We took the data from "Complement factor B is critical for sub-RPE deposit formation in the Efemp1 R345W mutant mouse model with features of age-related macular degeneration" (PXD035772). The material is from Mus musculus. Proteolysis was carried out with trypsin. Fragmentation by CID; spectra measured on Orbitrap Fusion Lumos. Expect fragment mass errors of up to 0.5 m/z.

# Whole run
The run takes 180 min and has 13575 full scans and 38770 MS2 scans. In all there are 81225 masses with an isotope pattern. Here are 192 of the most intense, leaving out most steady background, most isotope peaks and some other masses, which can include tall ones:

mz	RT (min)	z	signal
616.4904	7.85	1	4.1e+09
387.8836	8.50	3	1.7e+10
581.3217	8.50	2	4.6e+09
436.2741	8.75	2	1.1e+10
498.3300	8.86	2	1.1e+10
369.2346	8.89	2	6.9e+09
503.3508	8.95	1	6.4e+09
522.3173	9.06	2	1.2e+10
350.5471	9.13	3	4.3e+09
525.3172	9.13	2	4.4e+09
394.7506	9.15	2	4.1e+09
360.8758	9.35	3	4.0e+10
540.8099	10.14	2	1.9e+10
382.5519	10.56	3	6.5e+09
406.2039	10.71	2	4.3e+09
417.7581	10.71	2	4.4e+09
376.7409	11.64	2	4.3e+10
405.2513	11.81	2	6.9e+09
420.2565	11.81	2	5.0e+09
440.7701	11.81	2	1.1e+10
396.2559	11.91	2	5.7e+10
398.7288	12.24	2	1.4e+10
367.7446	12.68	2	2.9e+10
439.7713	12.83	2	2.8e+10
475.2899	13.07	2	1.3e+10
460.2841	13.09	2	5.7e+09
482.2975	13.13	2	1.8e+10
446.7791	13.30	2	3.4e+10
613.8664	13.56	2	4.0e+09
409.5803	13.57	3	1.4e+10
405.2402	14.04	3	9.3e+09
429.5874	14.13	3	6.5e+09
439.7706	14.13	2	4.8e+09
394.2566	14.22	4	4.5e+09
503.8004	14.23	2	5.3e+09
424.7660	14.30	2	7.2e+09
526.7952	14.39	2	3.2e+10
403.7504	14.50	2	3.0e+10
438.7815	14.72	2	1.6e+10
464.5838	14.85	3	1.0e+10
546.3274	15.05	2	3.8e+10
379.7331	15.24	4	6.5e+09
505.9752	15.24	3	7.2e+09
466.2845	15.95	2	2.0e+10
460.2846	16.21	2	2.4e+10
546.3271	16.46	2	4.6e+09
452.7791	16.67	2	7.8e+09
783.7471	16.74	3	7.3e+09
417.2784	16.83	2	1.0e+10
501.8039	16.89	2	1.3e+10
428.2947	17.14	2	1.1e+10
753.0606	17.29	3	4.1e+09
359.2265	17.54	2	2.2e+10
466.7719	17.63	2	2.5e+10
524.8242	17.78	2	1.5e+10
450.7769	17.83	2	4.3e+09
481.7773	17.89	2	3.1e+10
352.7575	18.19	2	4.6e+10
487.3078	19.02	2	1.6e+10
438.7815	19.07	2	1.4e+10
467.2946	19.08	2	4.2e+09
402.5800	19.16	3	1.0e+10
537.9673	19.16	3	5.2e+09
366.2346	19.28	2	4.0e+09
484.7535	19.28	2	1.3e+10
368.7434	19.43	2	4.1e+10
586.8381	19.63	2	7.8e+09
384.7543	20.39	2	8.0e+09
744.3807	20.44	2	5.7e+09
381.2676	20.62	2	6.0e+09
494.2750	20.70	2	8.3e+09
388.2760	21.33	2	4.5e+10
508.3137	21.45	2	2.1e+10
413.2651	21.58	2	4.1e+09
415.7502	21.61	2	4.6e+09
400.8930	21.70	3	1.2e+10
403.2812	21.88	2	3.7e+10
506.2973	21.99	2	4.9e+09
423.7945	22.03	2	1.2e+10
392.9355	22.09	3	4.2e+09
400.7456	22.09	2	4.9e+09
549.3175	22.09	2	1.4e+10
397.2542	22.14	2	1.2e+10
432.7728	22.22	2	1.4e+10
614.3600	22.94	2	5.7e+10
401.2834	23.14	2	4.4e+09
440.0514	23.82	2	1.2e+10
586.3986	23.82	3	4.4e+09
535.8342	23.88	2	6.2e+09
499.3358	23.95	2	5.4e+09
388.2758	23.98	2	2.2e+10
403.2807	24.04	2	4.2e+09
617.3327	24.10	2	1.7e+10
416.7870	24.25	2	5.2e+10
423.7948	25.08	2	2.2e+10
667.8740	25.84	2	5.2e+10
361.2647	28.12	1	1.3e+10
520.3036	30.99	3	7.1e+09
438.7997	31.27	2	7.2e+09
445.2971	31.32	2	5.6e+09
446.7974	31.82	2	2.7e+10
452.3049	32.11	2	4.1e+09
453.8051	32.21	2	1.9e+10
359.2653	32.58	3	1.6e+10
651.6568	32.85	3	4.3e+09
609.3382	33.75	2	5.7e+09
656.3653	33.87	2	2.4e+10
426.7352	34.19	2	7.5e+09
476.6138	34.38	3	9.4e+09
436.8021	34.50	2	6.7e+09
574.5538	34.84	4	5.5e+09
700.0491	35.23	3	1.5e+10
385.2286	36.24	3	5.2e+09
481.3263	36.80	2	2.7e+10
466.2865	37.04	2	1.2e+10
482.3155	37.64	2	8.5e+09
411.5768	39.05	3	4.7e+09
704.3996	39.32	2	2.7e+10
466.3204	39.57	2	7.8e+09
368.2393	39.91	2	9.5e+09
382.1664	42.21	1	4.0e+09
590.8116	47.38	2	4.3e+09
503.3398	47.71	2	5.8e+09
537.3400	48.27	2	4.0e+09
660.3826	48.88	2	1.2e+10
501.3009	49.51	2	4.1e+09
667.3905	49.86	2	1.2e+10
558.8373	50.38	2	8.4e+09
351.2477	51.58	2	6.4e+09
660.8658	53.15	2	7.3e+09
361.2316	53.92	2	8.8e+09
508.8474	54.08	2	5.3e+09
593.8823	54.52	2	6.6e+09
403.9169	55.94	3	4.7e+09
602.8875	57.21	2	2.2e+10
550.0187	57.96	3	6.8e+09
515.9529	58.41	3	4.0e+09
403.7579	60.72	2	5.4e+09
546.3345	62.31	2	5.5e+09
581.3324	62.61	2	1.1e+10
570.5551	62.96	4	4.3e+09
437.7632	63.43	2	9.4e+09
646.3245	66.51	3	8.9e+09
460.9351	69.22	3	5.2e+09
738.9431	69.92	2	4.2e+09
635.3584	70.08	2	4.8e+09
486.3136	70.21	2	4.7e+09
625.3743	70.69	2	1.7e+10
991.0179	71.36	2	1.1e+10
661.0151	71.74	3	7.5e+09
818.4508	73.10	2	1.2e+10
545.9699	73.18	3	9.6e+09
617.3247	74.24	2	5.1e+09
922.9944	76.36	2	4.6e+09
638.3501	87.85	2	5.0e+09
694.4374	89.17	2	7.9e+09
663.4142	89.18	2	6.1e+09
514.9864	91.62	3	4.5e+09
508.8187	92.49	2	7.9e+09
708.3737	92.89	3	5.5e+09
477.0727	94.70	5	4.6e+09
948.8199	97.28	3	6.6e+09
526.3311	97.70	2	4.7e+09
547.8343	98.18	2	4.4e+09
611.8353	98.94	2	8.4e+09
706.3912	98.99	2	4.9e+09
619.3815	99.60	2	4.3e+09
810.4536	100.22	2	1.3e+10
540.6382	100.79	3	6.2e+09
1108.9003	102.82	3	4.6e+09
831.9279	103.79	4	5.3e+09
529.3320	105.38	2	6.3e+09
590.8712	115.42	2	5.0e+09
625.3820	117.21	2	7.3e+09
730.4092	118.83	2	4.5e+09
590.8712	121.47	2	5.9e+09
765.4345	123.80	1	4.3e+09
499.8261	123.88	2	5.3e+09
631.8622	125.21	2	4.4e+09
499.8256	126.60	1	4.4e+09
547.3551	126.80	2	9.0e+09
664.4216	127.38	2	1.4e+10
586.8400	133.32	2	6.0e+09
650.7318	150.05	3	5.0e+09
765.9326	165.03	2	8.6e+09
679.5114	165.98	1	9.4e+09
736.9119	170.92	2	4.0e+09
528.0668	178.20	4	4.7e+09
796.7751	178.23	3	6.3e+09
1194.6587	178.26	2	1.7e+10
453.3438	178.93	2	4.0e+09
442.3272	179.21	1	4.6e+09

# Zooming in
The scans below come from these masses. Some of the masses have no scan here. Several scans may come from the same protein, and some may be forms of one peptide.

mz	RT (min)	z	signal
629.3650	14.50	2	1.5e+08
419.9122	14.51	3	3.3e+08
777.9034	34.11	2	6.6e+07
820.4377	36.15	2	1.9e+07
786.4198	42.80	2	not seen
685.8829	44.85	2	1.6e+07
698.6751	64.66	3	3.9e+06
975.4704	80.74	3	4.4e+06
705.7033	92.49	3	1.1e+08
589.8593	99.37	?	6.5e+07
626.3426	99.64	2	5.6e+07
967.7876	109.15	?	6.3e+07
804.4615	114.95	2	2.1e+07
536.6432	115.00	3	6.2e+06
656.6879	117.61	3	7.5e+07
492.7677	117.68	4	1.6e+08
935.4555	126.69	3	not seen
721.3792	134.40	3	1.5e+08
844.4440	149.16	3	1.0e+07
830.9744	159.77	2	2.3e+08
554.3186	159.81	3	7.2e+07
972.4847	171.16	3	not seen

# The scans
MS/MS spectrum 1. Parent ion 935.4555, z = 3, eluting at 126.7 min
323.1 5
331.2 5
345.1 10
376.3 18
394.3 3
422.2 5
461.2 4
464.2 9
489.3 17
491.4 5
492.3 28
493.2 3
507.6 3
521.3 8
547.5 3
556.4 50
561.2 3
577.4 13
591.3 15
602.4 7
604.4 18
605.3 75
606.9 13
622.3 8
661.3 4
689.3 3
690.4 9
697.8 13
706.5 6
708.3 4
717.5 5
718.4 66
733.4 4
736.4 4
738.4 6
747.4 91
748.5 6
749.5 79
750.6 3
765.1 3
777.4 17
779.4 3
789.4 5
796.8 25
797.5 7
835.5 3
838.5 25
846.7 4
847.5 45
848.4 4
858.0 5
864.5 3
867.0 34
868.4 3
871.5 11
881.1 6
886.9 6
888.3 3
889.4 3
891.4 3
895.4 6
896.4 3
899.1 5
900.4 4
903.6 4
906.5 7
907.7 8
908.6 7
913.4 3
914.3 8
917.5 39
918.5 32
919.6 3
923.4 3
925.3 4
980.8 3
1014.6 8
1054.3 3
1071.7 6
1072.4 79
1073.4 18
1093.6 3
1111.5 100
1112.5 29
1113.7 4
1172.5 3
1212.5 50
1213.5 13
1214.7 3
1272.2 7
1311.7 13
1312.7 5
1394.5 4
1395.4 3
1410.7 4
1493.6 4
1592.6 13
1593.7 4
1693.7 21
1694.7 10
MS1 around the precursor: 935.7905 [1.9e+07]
Explained peaks: 461.2 [y4+] | 661.3 [y6+] | 331.2 [y6++] | 789.4 [y7+] | 917.5 [y8+] | 1014.6 [y9+] | 1111.5 [y10+] | 556.4 [y10++] | 1212.5 [y11+] | 606.9 [y11++] | 1311.7 [y12+] | 1410.7 [y13+] | 867.0 [y16++] | 561.2 [b3+] | 708.3 [b4+] | 925.3 [b6+] | 1394.5 [b10+] | 1493.6 [b11+] | 747.4 [b11++] | 1592.6 [b12+] | 796.8 [b12++] | 1693.7 [b13+] | 847.5 [b13++] | 1172.5 [b19++] | 1272.2 [b21++] | 900.4 [y8-NH3+] | 1093.6 [y10-H2O+] | 690.4 [b4-H2O+] | 1054.3 [b7-H2O+] | 838.5 [b13-H2O++] | 886.9 [b14-H2O++] | 697.8 [b10++ or y13-NH3++] | 1072.4 [b7+ or b17++] | 1112.5 [y10+ isotope] | 1213.5 [y11+ isotope] | 1312.7 [y12+ isotope] | 1395.4 [b10+ isotope] | 1593.7 [b12+ isotope] | 1694.7 [b13+ isotope]
Likeliest peptide: [TMT6plex]-SDEFGC[Carbamidomethyl]M[Oxidation]PPQVVTPPQQSIQASR
Match confidence: 99%
Not ruled out: n/a

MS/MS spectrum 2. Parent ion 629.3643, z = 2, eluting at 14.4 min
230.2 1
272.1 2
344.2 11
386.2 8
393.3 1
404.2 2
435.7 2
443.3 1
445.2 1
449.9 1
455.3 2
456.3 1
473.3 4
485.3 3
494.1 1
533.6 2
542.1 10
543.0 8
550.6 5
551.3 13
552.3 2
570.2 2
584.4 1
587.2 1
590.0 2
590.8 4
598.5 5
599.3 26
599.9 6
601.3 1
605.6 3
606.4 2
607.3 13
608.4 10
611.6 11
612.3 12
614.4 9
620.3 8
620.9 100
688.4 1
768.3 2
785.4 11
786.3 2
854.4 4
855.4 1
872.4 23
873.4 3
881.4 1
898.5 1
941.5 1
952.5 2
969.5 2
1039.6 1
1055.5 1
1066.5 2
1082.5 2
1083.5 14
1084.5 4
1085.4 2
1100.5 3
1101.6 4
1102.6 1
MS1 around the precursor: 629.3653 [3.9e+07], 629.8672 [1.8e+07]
Explained peaks: 872.4 [y8+] | 386.2 [b1+] | 969.5 [b7+] | 485.3 [b7++] | 1083.5 [b8+] | 854.4 [y8-H2O+] | 785.4 [y7+ or b5+] | 620.3 [precursor-H2O++] | 873.4 [y8+ isotope] | 1084.5 [b8+ isotope]
Likeliest peptide: [TMT6plex]-RSPTNLANR
Match confidence: 98%
Not ruled out: n/a

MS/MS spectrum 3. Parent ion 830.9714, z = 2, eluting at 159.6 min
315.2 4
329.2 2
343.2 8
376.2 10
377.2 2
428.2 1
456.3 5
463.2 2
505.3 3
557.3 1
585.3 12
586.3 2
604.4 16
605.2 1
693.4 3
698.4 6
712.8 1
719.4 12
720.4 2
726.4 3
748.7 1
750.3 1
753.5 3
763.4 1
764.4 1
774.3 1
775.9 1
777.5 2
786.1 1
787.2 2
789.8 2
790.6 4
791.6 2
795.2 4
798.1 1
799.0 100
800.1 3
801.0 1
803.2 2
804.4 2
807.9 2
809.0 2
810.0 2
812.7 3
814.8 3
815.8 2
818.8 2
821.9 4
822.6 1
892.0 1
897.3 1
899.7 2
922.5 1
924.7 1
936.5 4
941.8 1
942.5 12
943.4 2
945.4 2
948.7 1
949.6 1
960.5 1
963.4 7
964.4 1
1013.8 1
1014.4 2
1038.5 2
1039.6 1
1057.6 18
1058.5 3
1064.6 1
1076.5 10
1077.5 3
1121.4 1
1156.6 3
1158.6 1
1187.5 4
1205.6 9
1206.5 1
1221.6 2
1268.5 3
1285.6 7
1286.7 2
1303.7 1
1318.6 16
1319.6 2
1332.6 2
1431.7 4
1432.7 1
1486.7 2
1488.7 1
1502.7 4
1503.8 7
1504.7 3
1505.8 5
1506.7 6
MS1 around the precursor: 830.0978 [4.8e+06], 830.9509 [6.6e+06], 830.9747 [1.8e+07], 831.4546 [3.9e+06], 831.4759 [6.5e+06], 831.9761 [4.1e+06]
Explained peaks: 376.2 [y1+] | 505.3 [y2+] | 604.4 [y3+] | 719.4 [y4+] | 963.4 [y6+] | 1076.5 [y7+] | 1205.6 [y8+] | 1318.6 [y9+] | 343.2 [b1+] | 456.3 [b2+] | 585.3 [b3+] | 698.4 [b4+] | 942.5 [b6+] | 1057.6 [b7+] | 1156.6 [b8+] | 1285.6 [b9+] | 1187.5 [y8-H2O+] | 315.2 [a1+] | 821.9 [precursor-H2O++] | 377.2 [y1+ isotope] | 605.2 [y3+ isotope] | 720.4 [y4+ isotope] | 943.4 [b6+ isotope] | 964.4 [y6+ isotope] | 1077.5 [y7+ isotope] | 1206.5 [y8+ isotope] | 1286.7 [b9+ isotope] | 1319.6 [y9+ isotope]
Likeliest peptide: [TMT6plex]-IIEIEDDVEK[TMT6plex]
Match confidence: 99%
Not ruled out: n/a

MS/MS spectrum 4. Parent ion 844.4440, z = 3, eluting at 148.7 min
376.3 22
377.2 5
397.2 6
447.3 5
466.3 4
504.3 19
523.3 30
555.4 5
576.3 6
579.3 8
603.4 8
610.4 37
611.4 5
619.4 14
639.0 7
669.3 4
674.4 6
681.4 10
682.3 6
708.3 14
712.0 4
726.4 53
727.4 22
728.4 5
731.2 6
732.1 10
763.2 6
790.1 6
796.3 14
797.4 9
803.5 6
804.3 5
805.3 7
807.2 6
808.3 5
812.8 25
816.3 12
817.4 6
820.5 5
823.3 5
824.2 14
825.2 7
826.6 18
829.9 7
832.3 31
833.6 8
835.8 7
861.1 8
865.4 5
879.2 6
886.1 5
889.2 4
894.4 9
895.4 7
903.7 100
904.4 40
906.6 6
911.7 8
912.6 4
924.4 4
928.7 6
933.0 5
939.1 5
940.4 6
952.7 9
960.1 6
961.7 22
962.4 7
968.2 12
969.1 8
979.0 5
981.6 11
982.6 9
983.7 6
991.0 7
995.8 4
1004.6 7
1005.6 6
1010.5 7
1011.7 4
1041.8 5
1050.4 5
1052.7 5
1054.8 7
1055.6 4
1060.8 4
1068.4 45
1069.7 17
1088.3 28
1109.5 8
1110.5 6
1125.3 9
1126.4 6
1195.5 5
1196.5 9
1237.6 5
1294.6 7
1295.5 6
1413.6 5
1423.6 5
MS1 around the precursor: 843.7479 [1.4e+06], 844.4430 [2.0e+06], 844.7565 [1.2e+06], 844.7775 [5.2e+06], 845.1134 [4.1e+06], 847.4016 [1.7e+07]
Explained peaks: 376.3 [y1+] | 523.3 [y2+] | 610.4 [y3+] | 681.4 [y4+] | 924.4 [y6+] | 981.6 [y7+] | 1109.5 [y8+] | 1237.6 [y9+] | 619.4 [y9++] | 903.7 [y15++] | 968.2 [y16++] | 1068.4 [y18++] | 397.2 [b4+] | 726.4 [b7+] | 504.3 [b10++] | 1195.5 [b12+] | 961.7 [b19++] | 466.3 [b5-H2O+] | 579.3 [b6-H2O+] | 708.3 [b7-H2O+] | 952.7 [b19-H2O++] | 1069.7 [b21-H2O++] | 377.2 [y1+ isotope] | 611.4 [y3+ isotope] | 727.4 [b7+ isotope] | 982.6 [y7+ isotope] | 1110.5 [y8+ isotope]
Likeliest peptide: SPVISIEPPSSTVQQGQDASFK[TMT6plex]
Match confidence: 99%
Not ruled out: n/a

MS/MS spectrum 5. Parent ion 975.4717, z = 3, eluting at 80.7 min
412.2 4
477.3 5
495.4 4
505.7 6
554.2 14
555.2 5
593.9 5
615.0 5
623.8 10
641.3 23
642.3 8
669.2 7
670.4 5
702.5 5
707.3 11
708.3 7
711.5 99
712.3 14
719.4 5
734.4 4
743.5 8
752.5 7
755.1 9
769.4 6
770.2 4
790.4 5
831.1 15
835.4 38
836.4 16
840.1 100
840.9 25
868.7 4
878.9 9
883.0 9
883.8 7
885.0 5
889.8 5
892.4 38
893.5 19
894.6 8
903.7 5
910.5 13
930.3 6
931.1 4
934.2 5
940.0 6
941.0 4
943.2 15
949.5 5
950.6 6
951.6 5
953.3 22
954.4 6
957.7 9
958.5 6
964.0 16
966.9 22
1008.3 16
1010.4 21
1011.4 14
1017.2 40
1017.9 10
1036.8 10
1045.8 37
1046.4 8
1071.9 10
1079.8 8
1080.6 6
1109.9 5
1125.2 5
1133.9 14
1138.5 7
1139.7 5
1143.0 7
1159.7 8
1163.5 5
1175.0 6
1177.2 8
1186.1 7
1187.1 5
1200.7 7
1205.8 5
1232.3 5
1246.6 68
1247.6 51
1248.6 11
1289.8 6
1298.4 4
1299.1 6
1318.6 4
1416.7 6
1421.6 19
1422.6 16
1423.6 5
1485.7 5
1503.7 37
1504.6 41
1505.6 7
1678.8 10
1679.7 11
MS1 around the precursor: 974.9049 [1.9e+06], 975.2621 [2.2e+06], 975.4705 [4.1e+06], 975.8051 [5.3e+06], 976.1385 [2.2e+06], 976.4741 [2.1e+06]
Explained peaks: no ion series assigned
Likeliest peptide: no peptide assigned

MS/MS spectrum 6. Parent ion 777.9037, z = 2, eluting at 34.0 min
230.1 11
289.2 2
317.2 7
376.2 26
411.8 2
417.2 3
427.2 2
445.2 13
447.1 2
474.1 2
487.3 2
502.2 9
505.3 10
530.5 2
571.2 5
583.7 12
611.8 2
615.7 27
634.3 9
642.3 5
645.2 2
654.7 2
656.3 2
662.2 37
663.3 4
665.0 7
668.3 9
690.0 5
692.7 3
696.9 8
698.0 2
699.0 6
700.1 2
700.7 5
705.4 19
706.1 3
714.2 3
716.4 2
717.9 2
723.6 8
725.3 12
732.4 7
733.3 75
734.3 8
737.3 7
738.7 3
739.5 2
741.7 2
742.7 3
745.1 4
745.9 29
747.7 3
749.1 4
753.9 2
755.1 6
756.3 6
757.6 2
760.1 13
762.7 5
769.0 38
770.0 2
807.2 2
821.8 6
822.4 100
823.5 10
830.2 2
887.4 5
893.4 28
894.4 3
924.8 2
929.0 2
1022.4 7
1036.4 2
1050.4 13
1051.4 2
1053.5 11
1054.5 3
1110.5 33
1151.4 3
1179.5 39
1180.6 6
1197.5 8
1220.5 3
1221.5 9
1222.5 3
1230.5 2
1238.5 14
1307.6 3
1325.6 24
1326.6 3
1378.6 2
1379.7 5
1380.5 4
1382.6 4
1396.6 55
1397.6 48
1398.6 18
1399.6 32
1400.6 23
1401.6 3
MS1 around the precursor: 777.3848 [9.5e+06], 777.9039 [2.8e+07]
Explained peaks: 376.2 [y1+] | 505.3 [y2+] | 668.3 [y3+] | 725.3 [y4+] | 822.4 [y5+] | 893.4 [y6+] | 1053.5 [y7+] | 1110.5 [y8+] | 1238.5 [y9+] | 317.2 [b1+] | 445.2 [b2+] | 502.2 [b3+] | 662.2 [b4+] | 733.3 [b5+] | 887.4 [b7+] | 1050.4 [b8+] | 1179.5 [b9+] | 487.3 [y2-H2O+] | 1220.5 [y9-H2O+] | 1221.5 [y9-NH3+] | 427.2 [b2-H2O+] | 645.2 [b4-NH3+] | 289.2 [a1+] | 417.2 [a2+] | 634.3 [a4+] | 1022.4 [a8+] | 769.0 [precursor-H2O++] | 663.3 [b4+ isotope] | 734.3 [b5+ isotope] | 823.5 [y5+ isotope] | 894.4 [y6+ isotope] | 1051.4 [b8+ isotope] | 1054.5 [y7+ isotope] | 1180.6 [b9+ isotope] | 1222.5 [y9-NH3+ isotope]
Likeliest peptide: [TMT6plex]-SQGC[Carbamidomethyl]APGYEK[TMT6plex]
Match confidence: 99%
Not ruled out: n/a

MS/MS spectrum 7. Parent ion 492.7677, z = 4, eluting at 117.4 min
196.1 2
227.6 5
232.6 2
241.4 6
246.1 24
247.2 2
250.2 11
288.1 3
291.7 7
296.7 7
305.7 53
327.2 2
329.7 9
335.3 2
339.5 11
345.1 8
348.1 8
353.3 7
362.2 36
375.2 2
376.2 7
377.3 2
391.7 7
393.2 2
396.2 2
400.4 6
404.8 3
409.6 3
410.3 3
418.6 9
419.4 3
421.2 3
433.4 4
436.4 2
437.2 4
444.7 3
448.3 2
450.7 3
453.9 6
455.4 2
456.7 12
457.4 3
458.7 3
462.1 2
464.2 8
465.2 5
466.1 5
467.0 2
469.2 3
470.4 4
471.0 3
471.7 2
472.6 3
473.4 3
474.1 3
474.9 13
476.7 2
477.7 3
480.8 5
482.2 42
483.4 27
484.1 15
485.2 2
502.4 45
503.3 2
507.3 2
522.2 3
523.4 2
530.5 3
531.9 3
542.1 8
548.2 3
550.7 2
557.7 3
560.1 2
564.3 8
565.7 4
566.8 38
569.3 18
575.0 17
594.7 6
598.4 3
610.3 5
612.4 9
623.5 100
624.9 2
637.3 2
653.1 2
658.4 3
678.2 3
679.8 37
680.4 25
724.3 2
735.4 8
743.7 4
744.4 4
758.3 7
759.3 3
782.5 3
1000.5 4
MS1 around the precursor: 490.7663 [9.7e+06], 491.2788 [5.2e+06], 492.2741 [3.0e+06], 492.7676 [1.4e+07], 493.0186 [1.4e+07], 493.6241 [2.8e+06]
Explained peaks: 246.1 [y2+] | 375.2 [y3+] | 522.2 [y4+] | 637.3 [y5+] | 502.4 [y8++] | 566.8 [y9++] | 623.5 [y10++] | 679.8 [y11++] | 345.1 [b1+] | 482.2 [b2+] | 610.3 [b3+] | 305.7 [b3++] | 362.2 [b4++] | 418.6 [b5++] | 575.0 [b12+++] | 464.2 [b2-H2O+]
Likeliest peptide: [TMT6plex]-DHQLLEPIRDFEAR
Match confidence: 99%
Not ruled out: n/a

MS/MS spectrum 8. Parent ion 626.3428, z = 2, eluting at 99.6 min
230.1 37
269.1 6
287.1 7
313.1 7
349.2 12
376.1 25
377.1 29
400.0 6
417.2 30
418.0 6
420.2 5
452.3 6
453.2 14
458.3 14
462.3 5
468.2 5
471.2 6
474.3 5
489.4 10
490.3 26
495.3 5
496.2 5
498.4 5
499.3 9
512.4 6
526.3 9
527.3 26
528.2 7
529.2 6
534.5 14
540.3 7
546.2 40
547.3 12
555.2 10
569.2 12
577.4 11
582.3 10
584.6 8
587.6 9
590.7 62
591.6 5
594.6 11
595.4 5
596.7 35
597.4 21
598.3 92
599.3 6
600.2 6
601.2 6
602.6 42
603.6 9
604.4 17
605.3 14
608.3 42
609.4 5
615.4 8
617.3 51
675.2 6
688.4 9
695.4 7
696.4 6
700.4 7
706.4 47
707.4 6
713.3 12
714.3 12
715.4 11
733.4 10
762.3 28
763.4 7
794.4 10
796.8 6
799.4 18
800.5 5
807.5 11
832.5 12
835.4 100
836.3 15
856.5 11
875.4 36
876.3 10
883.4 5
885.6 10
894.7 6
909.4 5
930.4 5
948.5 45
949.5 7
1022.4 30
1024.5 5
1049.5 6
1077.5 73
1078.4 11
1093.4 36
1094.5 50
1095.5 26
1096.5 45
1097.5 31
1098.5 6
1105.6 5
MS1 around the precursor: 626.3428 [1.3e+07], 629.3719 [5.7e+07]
Explained peaks: 417.2 [y3+] | 546.2 [y4+] | 675.2 [y5+] | 762.3 [y6+] | 875.4 [y7+] | 377.1 [b1+] | 490.3 [b2+] | 577.4 [b3+] | 706.4 [b4+] | 835.4 [b5+] | 948.5 [b6+] | 1077.5 [b7+] | 287.1 [y2-NH3+] | 688.4 [b4-H2O+] | 349.2 [a1+] | 462.3 [a2+] | 1049.5 [a7+] | 617.3 [precursor-H2O++] | 418.0 [y3+ isotope] | 547.3 [y4+ isotope] | 707.4 [b4+ isotope] | 763.4 [y6+ isotope] | 836.3 [b5+ isotope] | 876.3 [y7+ isotope] | 949.5 [b6+ isotope] | 1078.4 [b7+ isotope]
Likeliest peptide: [TMT6plex]-FISEEIER
Match confidence: 99%
Not ruled out: n/a

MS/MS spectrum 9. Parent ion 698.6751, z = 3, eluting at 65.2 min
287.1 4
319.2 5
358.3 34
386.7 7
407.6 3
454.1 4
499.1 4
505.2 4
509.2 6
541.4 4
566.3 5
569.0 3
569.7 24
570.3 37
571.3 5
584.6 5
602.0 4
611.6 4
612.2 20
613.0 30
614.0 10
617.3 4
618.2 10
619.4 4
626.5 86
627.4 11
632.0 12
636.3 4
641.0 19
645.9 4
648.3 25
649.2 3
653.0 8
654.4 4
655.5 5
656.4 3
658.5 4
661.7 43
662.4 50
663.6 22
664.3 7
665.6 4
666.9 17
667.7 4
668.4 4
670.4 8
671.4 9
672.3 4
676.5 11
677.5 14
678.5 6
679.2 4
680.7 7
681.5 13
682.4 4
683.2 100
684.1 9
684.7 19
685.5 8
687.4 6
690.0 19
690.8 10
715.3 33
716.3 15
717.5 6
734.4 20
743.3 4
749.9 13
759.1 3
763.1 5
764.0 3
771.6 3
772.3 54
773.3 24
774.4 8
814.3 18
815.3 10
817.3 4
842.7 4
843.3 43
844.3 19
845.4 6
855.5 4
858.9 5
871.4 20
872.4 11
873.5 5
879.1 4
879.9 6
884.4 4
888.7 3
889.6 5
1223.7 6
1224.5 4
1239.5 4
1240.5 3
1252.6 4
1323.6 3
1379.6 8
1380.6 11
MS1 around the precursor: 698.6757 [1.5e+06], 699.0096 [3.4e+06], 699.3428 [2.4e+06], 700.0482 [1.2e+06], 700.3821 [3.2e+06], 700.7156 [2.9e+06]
Explained peaks: 319.2 [y3+] | 505.2 [y5+] | 618.2 [y6+] | 715.3 [y7+] | 358.3 [y7++] | 772.3 [y8+] | 843.3 [y9+] | 612.2 [y13++] | 641.0 [y14++] | 287.1 [b1+] | 814.3 [b6+] | 871.4 [b7+] | 569.7 [b10++] | 626.5 [b11++] | 661.7 [b12++] | 1379.6 [b13+] | 632.0 [y14-H2O++] | 653.0 [b12-H2O++] | 681.5 [b13-H2O++] | 619.4 [y6+ isotope] | 716.3 [y7+ isotope] | 773.3 [y8+ isotope] | 815.3 [b6+ isotope] | 844.3 [y9+ isotope] | 872.4 [b7+ isotope]
Likeliest peptide: [TMT6plex]-GP[Oxidation]P[Oxidation]GPM[Oxidation]GPP[Oxidation]GLAGPP[Oxidation]GESGR
Match confidence: 40%
Not ruled out: [TMT6plex]-GP[Oxidation]P[Oxidation]GP[Oxidation]MGPP[Oxidation]GLAGPP[Oxidation]GESGR (prob. 25%)

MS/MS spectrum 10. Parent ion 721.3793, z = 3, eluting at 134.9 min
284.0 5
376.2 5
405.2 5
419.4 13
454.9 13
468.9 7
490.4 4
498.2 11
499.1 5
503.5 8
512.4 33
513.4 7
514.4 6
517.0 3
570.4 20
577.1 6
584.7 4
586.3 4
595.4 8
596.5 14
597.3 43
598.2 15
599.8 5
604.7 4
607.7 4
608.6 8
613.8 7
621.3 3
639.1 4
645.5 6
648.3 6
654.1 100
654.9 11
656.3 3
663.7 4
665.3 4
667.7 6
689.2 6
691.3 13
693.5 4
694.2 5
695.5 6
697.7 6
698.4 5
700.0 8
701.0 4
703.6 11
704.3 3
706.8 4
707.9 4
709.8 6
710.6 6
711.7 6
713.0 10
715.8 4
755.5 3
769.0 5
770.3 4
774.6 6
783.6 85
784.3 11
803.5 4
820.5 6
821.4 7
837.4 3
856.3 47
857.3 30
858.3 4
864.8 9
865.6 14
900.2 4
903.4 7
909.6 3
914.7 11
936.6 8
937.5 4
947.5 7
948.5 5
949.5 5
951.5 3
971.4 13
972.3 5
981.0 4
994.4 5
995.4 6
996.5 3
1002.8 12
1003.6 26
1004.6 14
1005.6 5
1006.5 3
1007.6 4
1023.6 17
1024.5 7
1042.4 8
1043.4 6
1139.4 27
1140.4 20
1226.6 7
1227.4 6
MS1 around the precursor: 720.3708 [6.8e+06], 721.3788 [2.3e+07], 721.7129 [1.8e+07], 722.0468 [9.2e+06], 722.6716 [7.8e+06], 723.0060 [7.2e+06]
Explained peaks: 597.3 [y4+] | 856.3 [y7+] | 971.4 [y8+] | 1042.4 [y9+] | 1139.4 [y10+] | 570.4 [y10++] | 1226.6 [y11+] | 613.8 [y11++] | 837.4 [b5+] | 419.4 [b5++] | 936.6 [b6+] | 1023.6 [b7+] | 512.4 [b7++] | 596.5 [b9++] | 654.1 [b10++] | 783.6 [b13++] | 864.8 [b14++] | 914.7 [b15++] | 994.4 [b16++] | 595.4 [b3-NH3+] | 820.5 [b5-NH3+] | 598.2 [y4+ isotope] | 857.3 [y7+ isotope] | 937.5 [b6+ isotope] | 972.3 [y8+ isotope] | 1024.5 [b7+ isotope] | 1043.4 [y9+ isotope] | 1140.4 [y10+ isotope] | 1227.4 [y11+ isotope]
Likeliest peptide: [TMT6plex]-LRLPQVSPADSGDYVC[Carbamidomethyl]R
Match confidence: 99%
Not ruled out: n/a

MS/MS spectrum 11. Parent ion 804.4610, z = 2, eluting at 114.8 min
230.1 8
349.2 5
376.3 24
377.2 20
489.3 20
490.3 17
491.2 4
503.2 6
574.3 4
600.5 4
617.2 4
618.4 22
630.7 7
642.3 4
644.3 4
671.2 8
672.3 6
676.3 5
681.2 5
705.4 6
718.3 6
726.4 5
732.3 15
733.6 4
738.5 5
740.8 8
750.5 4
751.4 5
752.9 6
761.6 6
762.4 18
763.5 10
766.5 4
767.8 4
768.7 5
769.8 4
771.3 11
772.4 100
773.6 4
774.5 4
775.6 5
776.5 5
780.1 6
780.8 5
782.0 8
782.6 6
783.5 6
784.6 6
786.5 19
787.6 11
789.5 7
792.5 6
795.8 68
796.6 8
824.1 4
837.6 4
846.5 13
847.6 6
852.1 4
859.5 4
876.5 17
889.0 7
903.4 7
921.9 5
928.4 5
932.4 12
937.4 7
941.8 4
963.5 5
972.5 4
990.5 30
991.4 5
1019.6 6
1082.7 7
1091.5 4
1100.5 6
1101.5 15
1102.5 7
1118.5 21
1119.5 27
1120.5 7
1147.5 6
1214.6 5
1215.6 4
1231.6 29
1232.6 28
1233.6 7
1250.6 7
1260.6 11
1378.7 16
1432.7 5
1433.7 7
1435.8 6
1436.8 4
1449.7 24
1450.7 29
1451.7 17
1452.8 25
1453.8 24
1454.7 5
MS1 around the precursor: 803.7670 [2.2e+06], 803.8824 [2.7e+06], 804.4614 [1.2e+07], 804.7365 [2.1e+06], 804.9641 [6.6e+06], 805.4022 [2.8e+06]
Explained peaks: 376.3 [y1+] | 489.3 [y2+] | 705.4 [y4+] | 762.4 [y5+] | 876.5 [y6+] | 990.5 [y7+] | 1118.5 [y8+] | 1231.6 [y9+] | 377.2 [b1+] | 490.3 [b2+] | 732.3 [b4+] | 846.5 [b5+] | 903.4 [b6+] | 1119.5 [b8+] | 859.5 [y6-NH3+] | 1100.5 [y8-H2O+] | 349.2 [a1+] | 618.4 [b3+ or y3+] | 1101.5 [b8-H2O+ or y8-NH3+] | 795.8 [precursor-H2O++] | 491.2 [b2+ isotope] | 763.5 [y5+ isotope] | 847.6 [b5+ isotope] | 991.4 [y7+ isotope] | 1120.5 [b8+ isotope]
Likeliest peptide: [TMT6plex]-FLQNNGSELK[TMT6plex]
Match confidence: 99%
Not ruled out: n/a

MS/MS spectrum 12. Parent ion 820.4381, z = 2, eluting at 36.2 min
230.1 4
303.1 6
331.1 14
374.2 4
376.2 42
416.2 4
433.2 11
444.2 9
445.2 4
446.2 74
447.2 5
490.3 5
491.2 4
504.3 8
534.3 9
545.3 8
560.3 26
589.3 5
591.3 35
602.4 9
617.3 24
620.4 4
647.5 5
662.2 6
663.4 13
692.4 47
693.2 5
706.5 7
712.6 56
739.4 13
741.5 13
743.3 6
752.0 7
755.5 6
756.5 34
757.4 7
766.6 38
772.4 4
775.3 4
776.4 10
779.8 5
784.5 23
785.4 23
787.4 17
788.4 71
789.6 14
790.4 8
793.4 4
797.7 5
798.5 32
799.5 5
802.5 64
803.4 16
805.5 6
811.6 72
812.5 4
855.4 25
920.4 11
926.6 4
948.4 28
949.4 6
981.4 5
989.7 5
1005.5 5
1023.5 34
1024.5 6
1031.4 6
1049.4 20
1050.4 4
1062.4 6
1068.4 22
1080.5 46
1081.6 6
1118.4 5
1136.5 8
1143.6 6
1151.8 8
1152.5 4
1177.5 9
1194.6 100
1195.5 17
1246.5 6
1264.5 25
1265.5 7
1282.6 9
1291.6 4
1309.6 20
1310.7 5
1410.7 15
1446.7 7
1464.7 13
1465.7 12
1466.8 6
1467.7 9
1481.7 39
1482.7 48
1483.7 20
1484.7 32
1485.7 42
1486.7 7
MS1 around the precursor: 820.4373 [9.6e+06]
Explained peaks: 376.2 [y1+] | 504.3 [y2+] | 591.3 [y3+] | 692.4 [y4+] | 855.4 [y5+] | 926.6 [y6+] | 1023.5 [y7+] | 1080.5 [y8+] | 1194.6 [y9+] | 1309.6 [y10+] | 331.1 [b1+] | 446.2 [b2+] | 560.3 [b3+] | 617.3 [b4+] | 785.4 [b6+] | 948.4 [b7+] | 1049.4 [b8+] | 1136.5 [b9+] | 1264.5 [b10+] | 1005.5 [y7-H2O+] | 1062.4 [y8-H2O+] | 1177.5 [y9-NH3+] | 1291.6 [y10-H2O+] | 1031.4 [b8-H2O+] | 1246.5 [b10-H2O+] | 303.1 [a1+] | 920.4 [a7+] | 811.6 [precursor-H2O++] | 447.2 [b2+ isotope] | 693.2 [y4+ isotope] | 949.4 [b7+ isotope] | 1024.5 [y7+ isotope] | 1050.4 [b8+ isotope] | 1081.6 [y8+ isotope] | 1195.5 [y9+ isotope] | 1265.5 [b10+ isotope] | 1310.7 [y10+ isotope]
Likeliest peptide: [TMT6plex]-TDNGPAYTSQK[TMT6plex]
Match confidence: 99%
Not ruled out: n/a

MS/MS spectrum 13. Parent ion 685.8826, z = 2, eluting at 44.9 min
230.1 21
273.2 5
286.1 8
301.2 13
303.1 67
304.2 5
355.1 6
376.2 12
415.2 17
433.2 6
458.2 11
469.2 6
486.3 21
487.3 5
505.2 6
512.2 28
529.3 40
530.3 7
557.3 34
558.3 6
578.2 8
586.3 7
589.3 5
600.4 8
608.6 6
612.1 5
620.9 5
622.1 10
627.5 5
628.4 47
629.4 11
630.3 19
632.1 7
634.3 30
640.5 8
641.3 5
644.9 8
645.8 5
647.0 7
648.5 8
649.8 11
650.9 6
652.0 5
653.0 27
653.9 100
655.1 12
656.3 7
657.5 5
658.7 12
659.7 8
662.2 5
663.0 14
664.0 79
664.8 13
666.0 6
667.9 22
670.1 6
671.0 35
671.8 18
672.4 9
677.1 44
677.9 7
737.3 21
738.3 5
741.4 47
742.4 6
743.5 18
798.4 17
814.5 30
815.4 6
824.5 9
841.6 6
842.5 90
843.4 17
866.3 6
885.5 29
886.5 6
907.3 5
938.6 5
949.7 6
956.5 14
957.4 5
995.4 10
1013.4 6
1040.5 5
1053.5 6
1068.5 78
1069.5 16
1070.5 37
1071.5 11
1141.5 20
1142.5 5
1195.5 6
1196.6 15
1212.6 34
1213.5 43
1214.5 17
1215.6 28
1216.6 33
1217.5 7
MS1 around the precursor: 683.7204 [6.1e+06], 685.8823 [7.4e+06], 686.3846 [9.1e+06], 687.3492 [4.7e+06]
Explained peaks: 303.1 [y2+] | 529.3 [y4+] | 630.3 [y5+] | 743.5 [y6+] | 814.5 [y7+] | 885.5 [y8+] | 956.5 [y9+] | 1070.5 [y10+] | 301.2 [b1+] | 415.2 [b2+] | 486.3 [b3+] | 557.3 [b4+] | 628.4 [b5+] | 741.4 [b6+] | 842.5 [b7+] | 1068.5 [b9+] | 1196.6 [b10+] | 286.1 [y2-NH3+] | 512.2 [y4-NH3+] | 1053.5 [y10-NH3+] | 469.2 [b3-NH3+] | 824.5 [b7-H2O+] | 273.2 [a1+] | 458.2 [a3+] | 1040.5 [a9+] | 677.1 [precursor-H2O++] | 487.3 [b3+ isotope] | 530.3 [y4+ isotope] | 558.3 [b4+ isotope] | 629.4 [b5+ isotope] | 742.4 [b6+ isotope] | 815.4 [y7+ isotope] | 843.4 [b7+ isotope] | 886.5 [y8+ isotope] | 957.4 [y9+ isotope] | 1069.5 [b9+ isotope] | 1071.5 [y10+ isotope]
Likeliest peptide: [TMT6plex]-ANAAALTPEQR
Match confidence: 99%
Not ruled out: n/a

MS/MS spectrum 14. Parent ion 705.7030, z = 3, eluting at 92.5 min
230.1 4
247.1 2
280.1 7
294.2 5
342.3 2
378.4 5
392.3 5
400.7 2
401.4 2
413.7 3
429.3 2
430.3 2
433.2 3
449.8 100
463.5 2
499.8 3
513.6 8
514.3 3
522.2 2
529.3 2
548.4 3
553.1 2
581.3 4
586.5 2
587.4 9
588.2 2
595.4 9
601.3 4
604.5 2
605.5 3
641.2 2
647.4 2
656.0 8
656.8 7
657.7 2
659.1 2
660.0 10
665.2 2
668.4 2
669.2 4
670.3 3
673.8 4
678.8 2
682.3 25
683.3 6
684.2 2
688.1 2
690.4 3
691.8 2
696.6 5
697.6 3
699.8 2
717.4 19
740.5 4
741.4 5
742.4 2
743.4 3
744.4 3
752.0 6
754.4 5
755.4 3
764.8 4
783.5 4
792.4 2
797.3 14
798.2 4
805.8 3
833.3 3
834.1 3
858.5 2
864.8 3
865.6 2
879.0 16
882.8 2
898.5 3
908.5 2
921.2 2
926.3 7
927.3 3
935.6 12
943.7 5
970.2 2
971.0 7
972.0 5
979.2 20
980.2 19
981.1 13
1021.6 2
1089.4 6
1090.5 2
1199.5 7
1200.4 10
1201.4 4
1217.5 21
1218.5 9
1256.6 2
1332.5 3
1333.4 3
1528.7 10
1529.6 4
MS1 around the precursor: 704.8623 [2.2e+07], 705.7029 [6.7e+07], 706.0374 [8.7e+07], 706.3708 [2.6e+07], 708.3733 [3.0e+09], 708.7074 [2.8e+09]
Explained peaks: 682.3 [y5+] | 797.3 [y6+] | 926.3 [y7+] | 1089.4 [y8+] | 1217.5 [y9+] | 1332.5 [y10+] | 1528.7 [y12+] | 764.8 [y12++] | 587.4 [b1+] | 294.2 [b1++] | 783.5 [b3+] | 392.3 [b3++] | 898.5 [b4+] | 449.8 [b4++] | 513.6 [b5++] | 595.4 [b6++] | 660.0 [b7++] | 717.4 [b8++] | 879.0 [b10++] | 935.6 [b11++] | 971.0 [b12++] | 665.2 [y5-NH3+] | 1199.5 [y9-H2O+] | 1200.4 [y9-NH3+] | 683.3 [y5+ isotope] | 798.2 [y6+ isotope] | 927.3 [y7+ isotope] | 1090.5 [y8+ isotope] | 1201.4 [y9-NH3+ isotope] | 1218.5 [y9+ isotope] | 1333.4 [y10+ isotope] | 1529.6 [y12+ isotope]
Likeliest peptide: [TMT6plex]-K[TMT6plex]PVDQYEDC[Carbamidomethyl]YLAR
Match confidence: 99%
Not ruled out: n/a

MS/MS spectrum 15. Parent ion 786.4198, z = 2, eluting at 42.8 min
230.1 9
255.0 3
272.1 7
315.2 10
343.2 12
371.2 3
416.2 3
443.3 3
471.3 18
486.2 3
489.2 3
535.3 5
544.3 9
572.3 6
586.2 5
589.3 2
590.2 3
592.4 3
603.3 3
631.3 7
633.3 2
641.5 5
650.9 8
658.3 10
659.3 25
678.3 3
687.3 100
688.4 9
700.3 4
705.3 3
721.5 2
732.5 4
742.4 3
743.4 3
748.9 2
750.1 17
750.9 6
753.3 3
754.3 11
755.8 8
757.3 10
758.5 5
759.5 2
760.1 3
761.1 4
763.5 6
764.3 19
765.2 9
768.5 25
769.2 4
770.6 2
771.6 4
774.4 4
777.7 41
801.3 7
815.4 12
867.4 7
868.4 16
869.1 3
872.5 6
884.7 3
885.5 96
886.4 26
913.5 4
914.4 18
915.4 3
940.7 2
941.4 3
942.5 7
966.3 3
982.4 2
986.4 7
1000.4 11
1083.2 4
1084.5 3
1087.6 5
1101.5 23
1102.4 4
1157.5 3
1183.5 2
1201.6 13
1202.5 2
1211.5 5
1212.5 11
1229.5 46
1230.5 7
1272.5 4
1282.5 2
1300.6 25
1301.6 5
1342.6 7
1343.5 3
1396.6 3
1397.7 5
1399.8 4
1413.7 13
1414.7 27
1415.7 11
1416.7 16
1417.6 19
Explained peaks: 272.1 [y2+] | 371.2 [y3+] | 586.2 [y5+] | 700.3 [y6+] | 757.3 [y7+] | 885.5 [y8+] | 1000.4 [y9+] | 1101.5 [y10+] | 1229.5 [y11+] | 343.2 [b1+] | 471.3 [b2+] | 572.3 [b3+] | 687.3 [b4+] | 815.4 [b5+] | 872.5 [b6+] | 986.4 [b7+] | 1087.6 [b8+] | 1201.6 [b9+] | 1300.6 [b10+] | 1397.7 [b11+] | 867.4 [y8-H2O+] | 868.4 [y8-NH3+] | 982.4 [y9-H2O+] | 1084.5 [y10-NH3+] | 1211.5 [y11-H2O+] | 1212.5 [y11-NH3+] | 1183.5 [b9-H2O+] | 1282.5 [b10-H2O+] | 315.2 [a1+] | 544.3 [a3+] | 659.3 [a4+] | 777.7 [precursor-H2O++] | 688.4 [b4+ isotope] | 758.5 [y7+ isotope] | 886.4 [y8+ isotope] | 1102.4 [y10+ isotope] | 1202.5 [b9+ isotope] | 1230.5 [y11+ isotope] | 1301.6 [b10+ isotope]
Likeliest peptide: [TMT6plex]-IQTDQGNTNVPR
Match confidence: 99%
Not ruled out: n/a

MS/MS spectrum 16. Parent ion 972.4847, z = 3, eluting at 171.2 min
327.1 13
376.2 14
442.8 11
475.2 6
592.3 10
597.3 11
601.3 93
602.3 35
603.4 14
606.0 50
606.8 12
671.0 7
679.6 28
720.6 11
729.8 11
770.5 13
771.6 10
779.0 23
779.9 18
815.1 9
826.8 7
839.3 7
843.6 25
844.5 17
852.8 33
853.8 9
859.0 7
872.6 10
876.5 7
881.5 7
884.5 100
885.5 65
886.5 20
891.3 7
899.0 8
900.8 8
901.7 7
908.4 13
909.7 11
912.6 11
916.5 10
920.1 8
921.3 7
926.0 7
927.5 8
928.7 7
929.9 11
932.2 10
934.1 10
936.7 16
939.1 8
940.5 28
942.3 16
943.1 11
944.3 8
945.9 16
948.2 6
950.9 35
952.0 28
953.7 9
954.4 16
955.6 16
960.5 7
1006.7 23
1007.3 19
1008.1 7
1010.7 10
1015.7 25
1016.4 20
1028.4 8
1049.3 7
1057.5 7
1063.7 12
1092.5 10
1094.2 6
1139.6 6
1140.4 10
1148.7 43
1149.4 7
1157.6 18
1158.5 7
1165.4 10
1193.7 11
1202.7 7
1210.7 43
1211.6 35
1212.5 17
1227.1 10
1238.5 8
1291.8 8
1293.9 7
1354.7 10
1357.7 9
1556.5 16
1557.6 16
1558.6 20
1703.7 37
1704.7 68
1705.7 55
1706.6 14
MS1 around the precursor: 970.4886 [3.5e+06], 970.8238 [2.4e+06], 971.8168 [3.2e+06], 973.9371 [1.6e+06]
Explained peaks: 376.2 [y1+] | 601.3 [y3+] | 884.5 [y6+] | 442.8 [y6++] | 1210.7 [y9+] | 606.0 [y9++] | 1357.7 [y10+] | 1558.6 [b12+] | 1016.4 [b16++] | 1193.7 [y9-NH3+] | 475.2 [b2-NH3+] | 1238.5 [b9-NH3+] | 602.3 [y3+ isotope] | 885.5 [y6+ isotope] | 1211.6 [y9+ isotope]
Likeliest peptide: [TMT6plex]-VYCNMETGQTCVFPTQPSVPQK[TMT6plex]
Match confidence: 80%
Not ruled out: n/a

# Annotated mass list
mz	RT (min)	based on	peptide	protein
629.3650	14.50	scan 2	[TMT6plex]-RSPTNLANR	Hspg2
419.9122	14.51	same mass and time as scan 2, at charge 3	[TMT6plex]-RSPTNLANR	Hspg2
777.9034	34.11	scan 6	[TMT6plex]-SQGC[Carbamidomethyl]APGYEK[TMT6plex]	Tf
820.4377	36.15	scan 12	[TMT6plex]-TDNGPAYTSQK[TMT6plex]	gag-pol
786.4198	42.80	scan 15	[TMT6plex]-IQTDQGNTNVPR	gag-pol
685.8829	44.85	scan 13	[TMT6plex]-ANAAALTPEQR	gag-pol
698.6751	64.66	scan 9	[TMT6plex]-GP[Oxidation]P[Oxidation]GPM[Oxidation]GPP[Oxidation]GLAGPP[Oxidation]GESGR (only a guess)	Col1a1, if the peptide is right
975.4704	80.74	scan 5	unknown	-
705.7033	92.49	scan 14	[TMT6plex]-K[TMT6plex]PVDQYEDC[Carbamidomethyl]YLAR	Tf
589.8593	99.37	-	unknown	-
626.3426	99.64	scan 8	[TMT6plex]-FISEEIER	Syne2
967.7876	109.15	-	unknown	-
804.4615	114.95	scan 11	[TMT6plex]-FLQNNGSELK[TMT6plex]	Syne2
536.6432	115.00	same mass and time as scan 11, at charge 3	[TMT6plex]-FLQNNGSELK[TMT6plex]	Syne2
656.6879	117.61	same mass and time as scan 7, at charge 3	[TMT6plex]-DHQLLEPIRDFEAR	Trim29
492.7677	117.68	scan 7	[TMT6plex]-DHQLLEPIRDFEAR	Trim29
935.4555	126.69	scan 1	[TMT6plex]-SDEFGC[Carbamidomethyl]M[Oxidation]PPQVVTPPQQSIQASR	Hspg2
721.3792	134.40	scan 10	[TMT6plex]-LRLPQVSPADSGDYVC[Carbamidomethyl]R	a variant or close relative of Hspg2
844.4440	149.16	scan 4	SPVISIEPPSSTVQQGQDASFK[TMT6plex]	Hspg2
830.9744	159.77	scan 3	[TMT6plex]-IIEIEDDVEK[TMT6plex]	Trim29
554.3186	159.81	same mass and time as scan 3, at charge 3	[TMT6plex]-IIEIEDDVEK[TMT6plex]	Trim29
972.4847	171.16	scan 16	[TMT6plex]-VYCNMETGQTCVFPTQPSVPQK[TMT6plex] (uncertain)	Col1a1, if the peptide is right

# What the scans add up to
- Scans 1, 2, 4 and 10: 4 peptides of Basement membrane-specific heparan sulfate proteoglycan core protein (Hspg2, Q05793) or of its close relatives.
- Scans 3 and 7: 2 peptides of Tripartite motif-containing protein 29 (Trim29, Q8R2Q0). These scans cover residues 210-223 and 282-291 of its 587 residues.
- Scans 6 and 14: 2 peptides of Serotransferrin (Tf, Q921I1). These scans cover residues 252-264 and 503-512 of its 697 residues.
- Scans 8 and 11: 2 peptides of Nesprin-2 (Syne2, Q6ZWQ0). These scans cover residues 2920-2929 and 3464-3471 of its 6874 residues.
- Scans 12, 13 and 15: 3 peptides of Putative gag-pol protein (gag-pol, A0A346I7J8). These scans cover residues 292-302, 881-891 and 1027-1038 of its 1067 residues.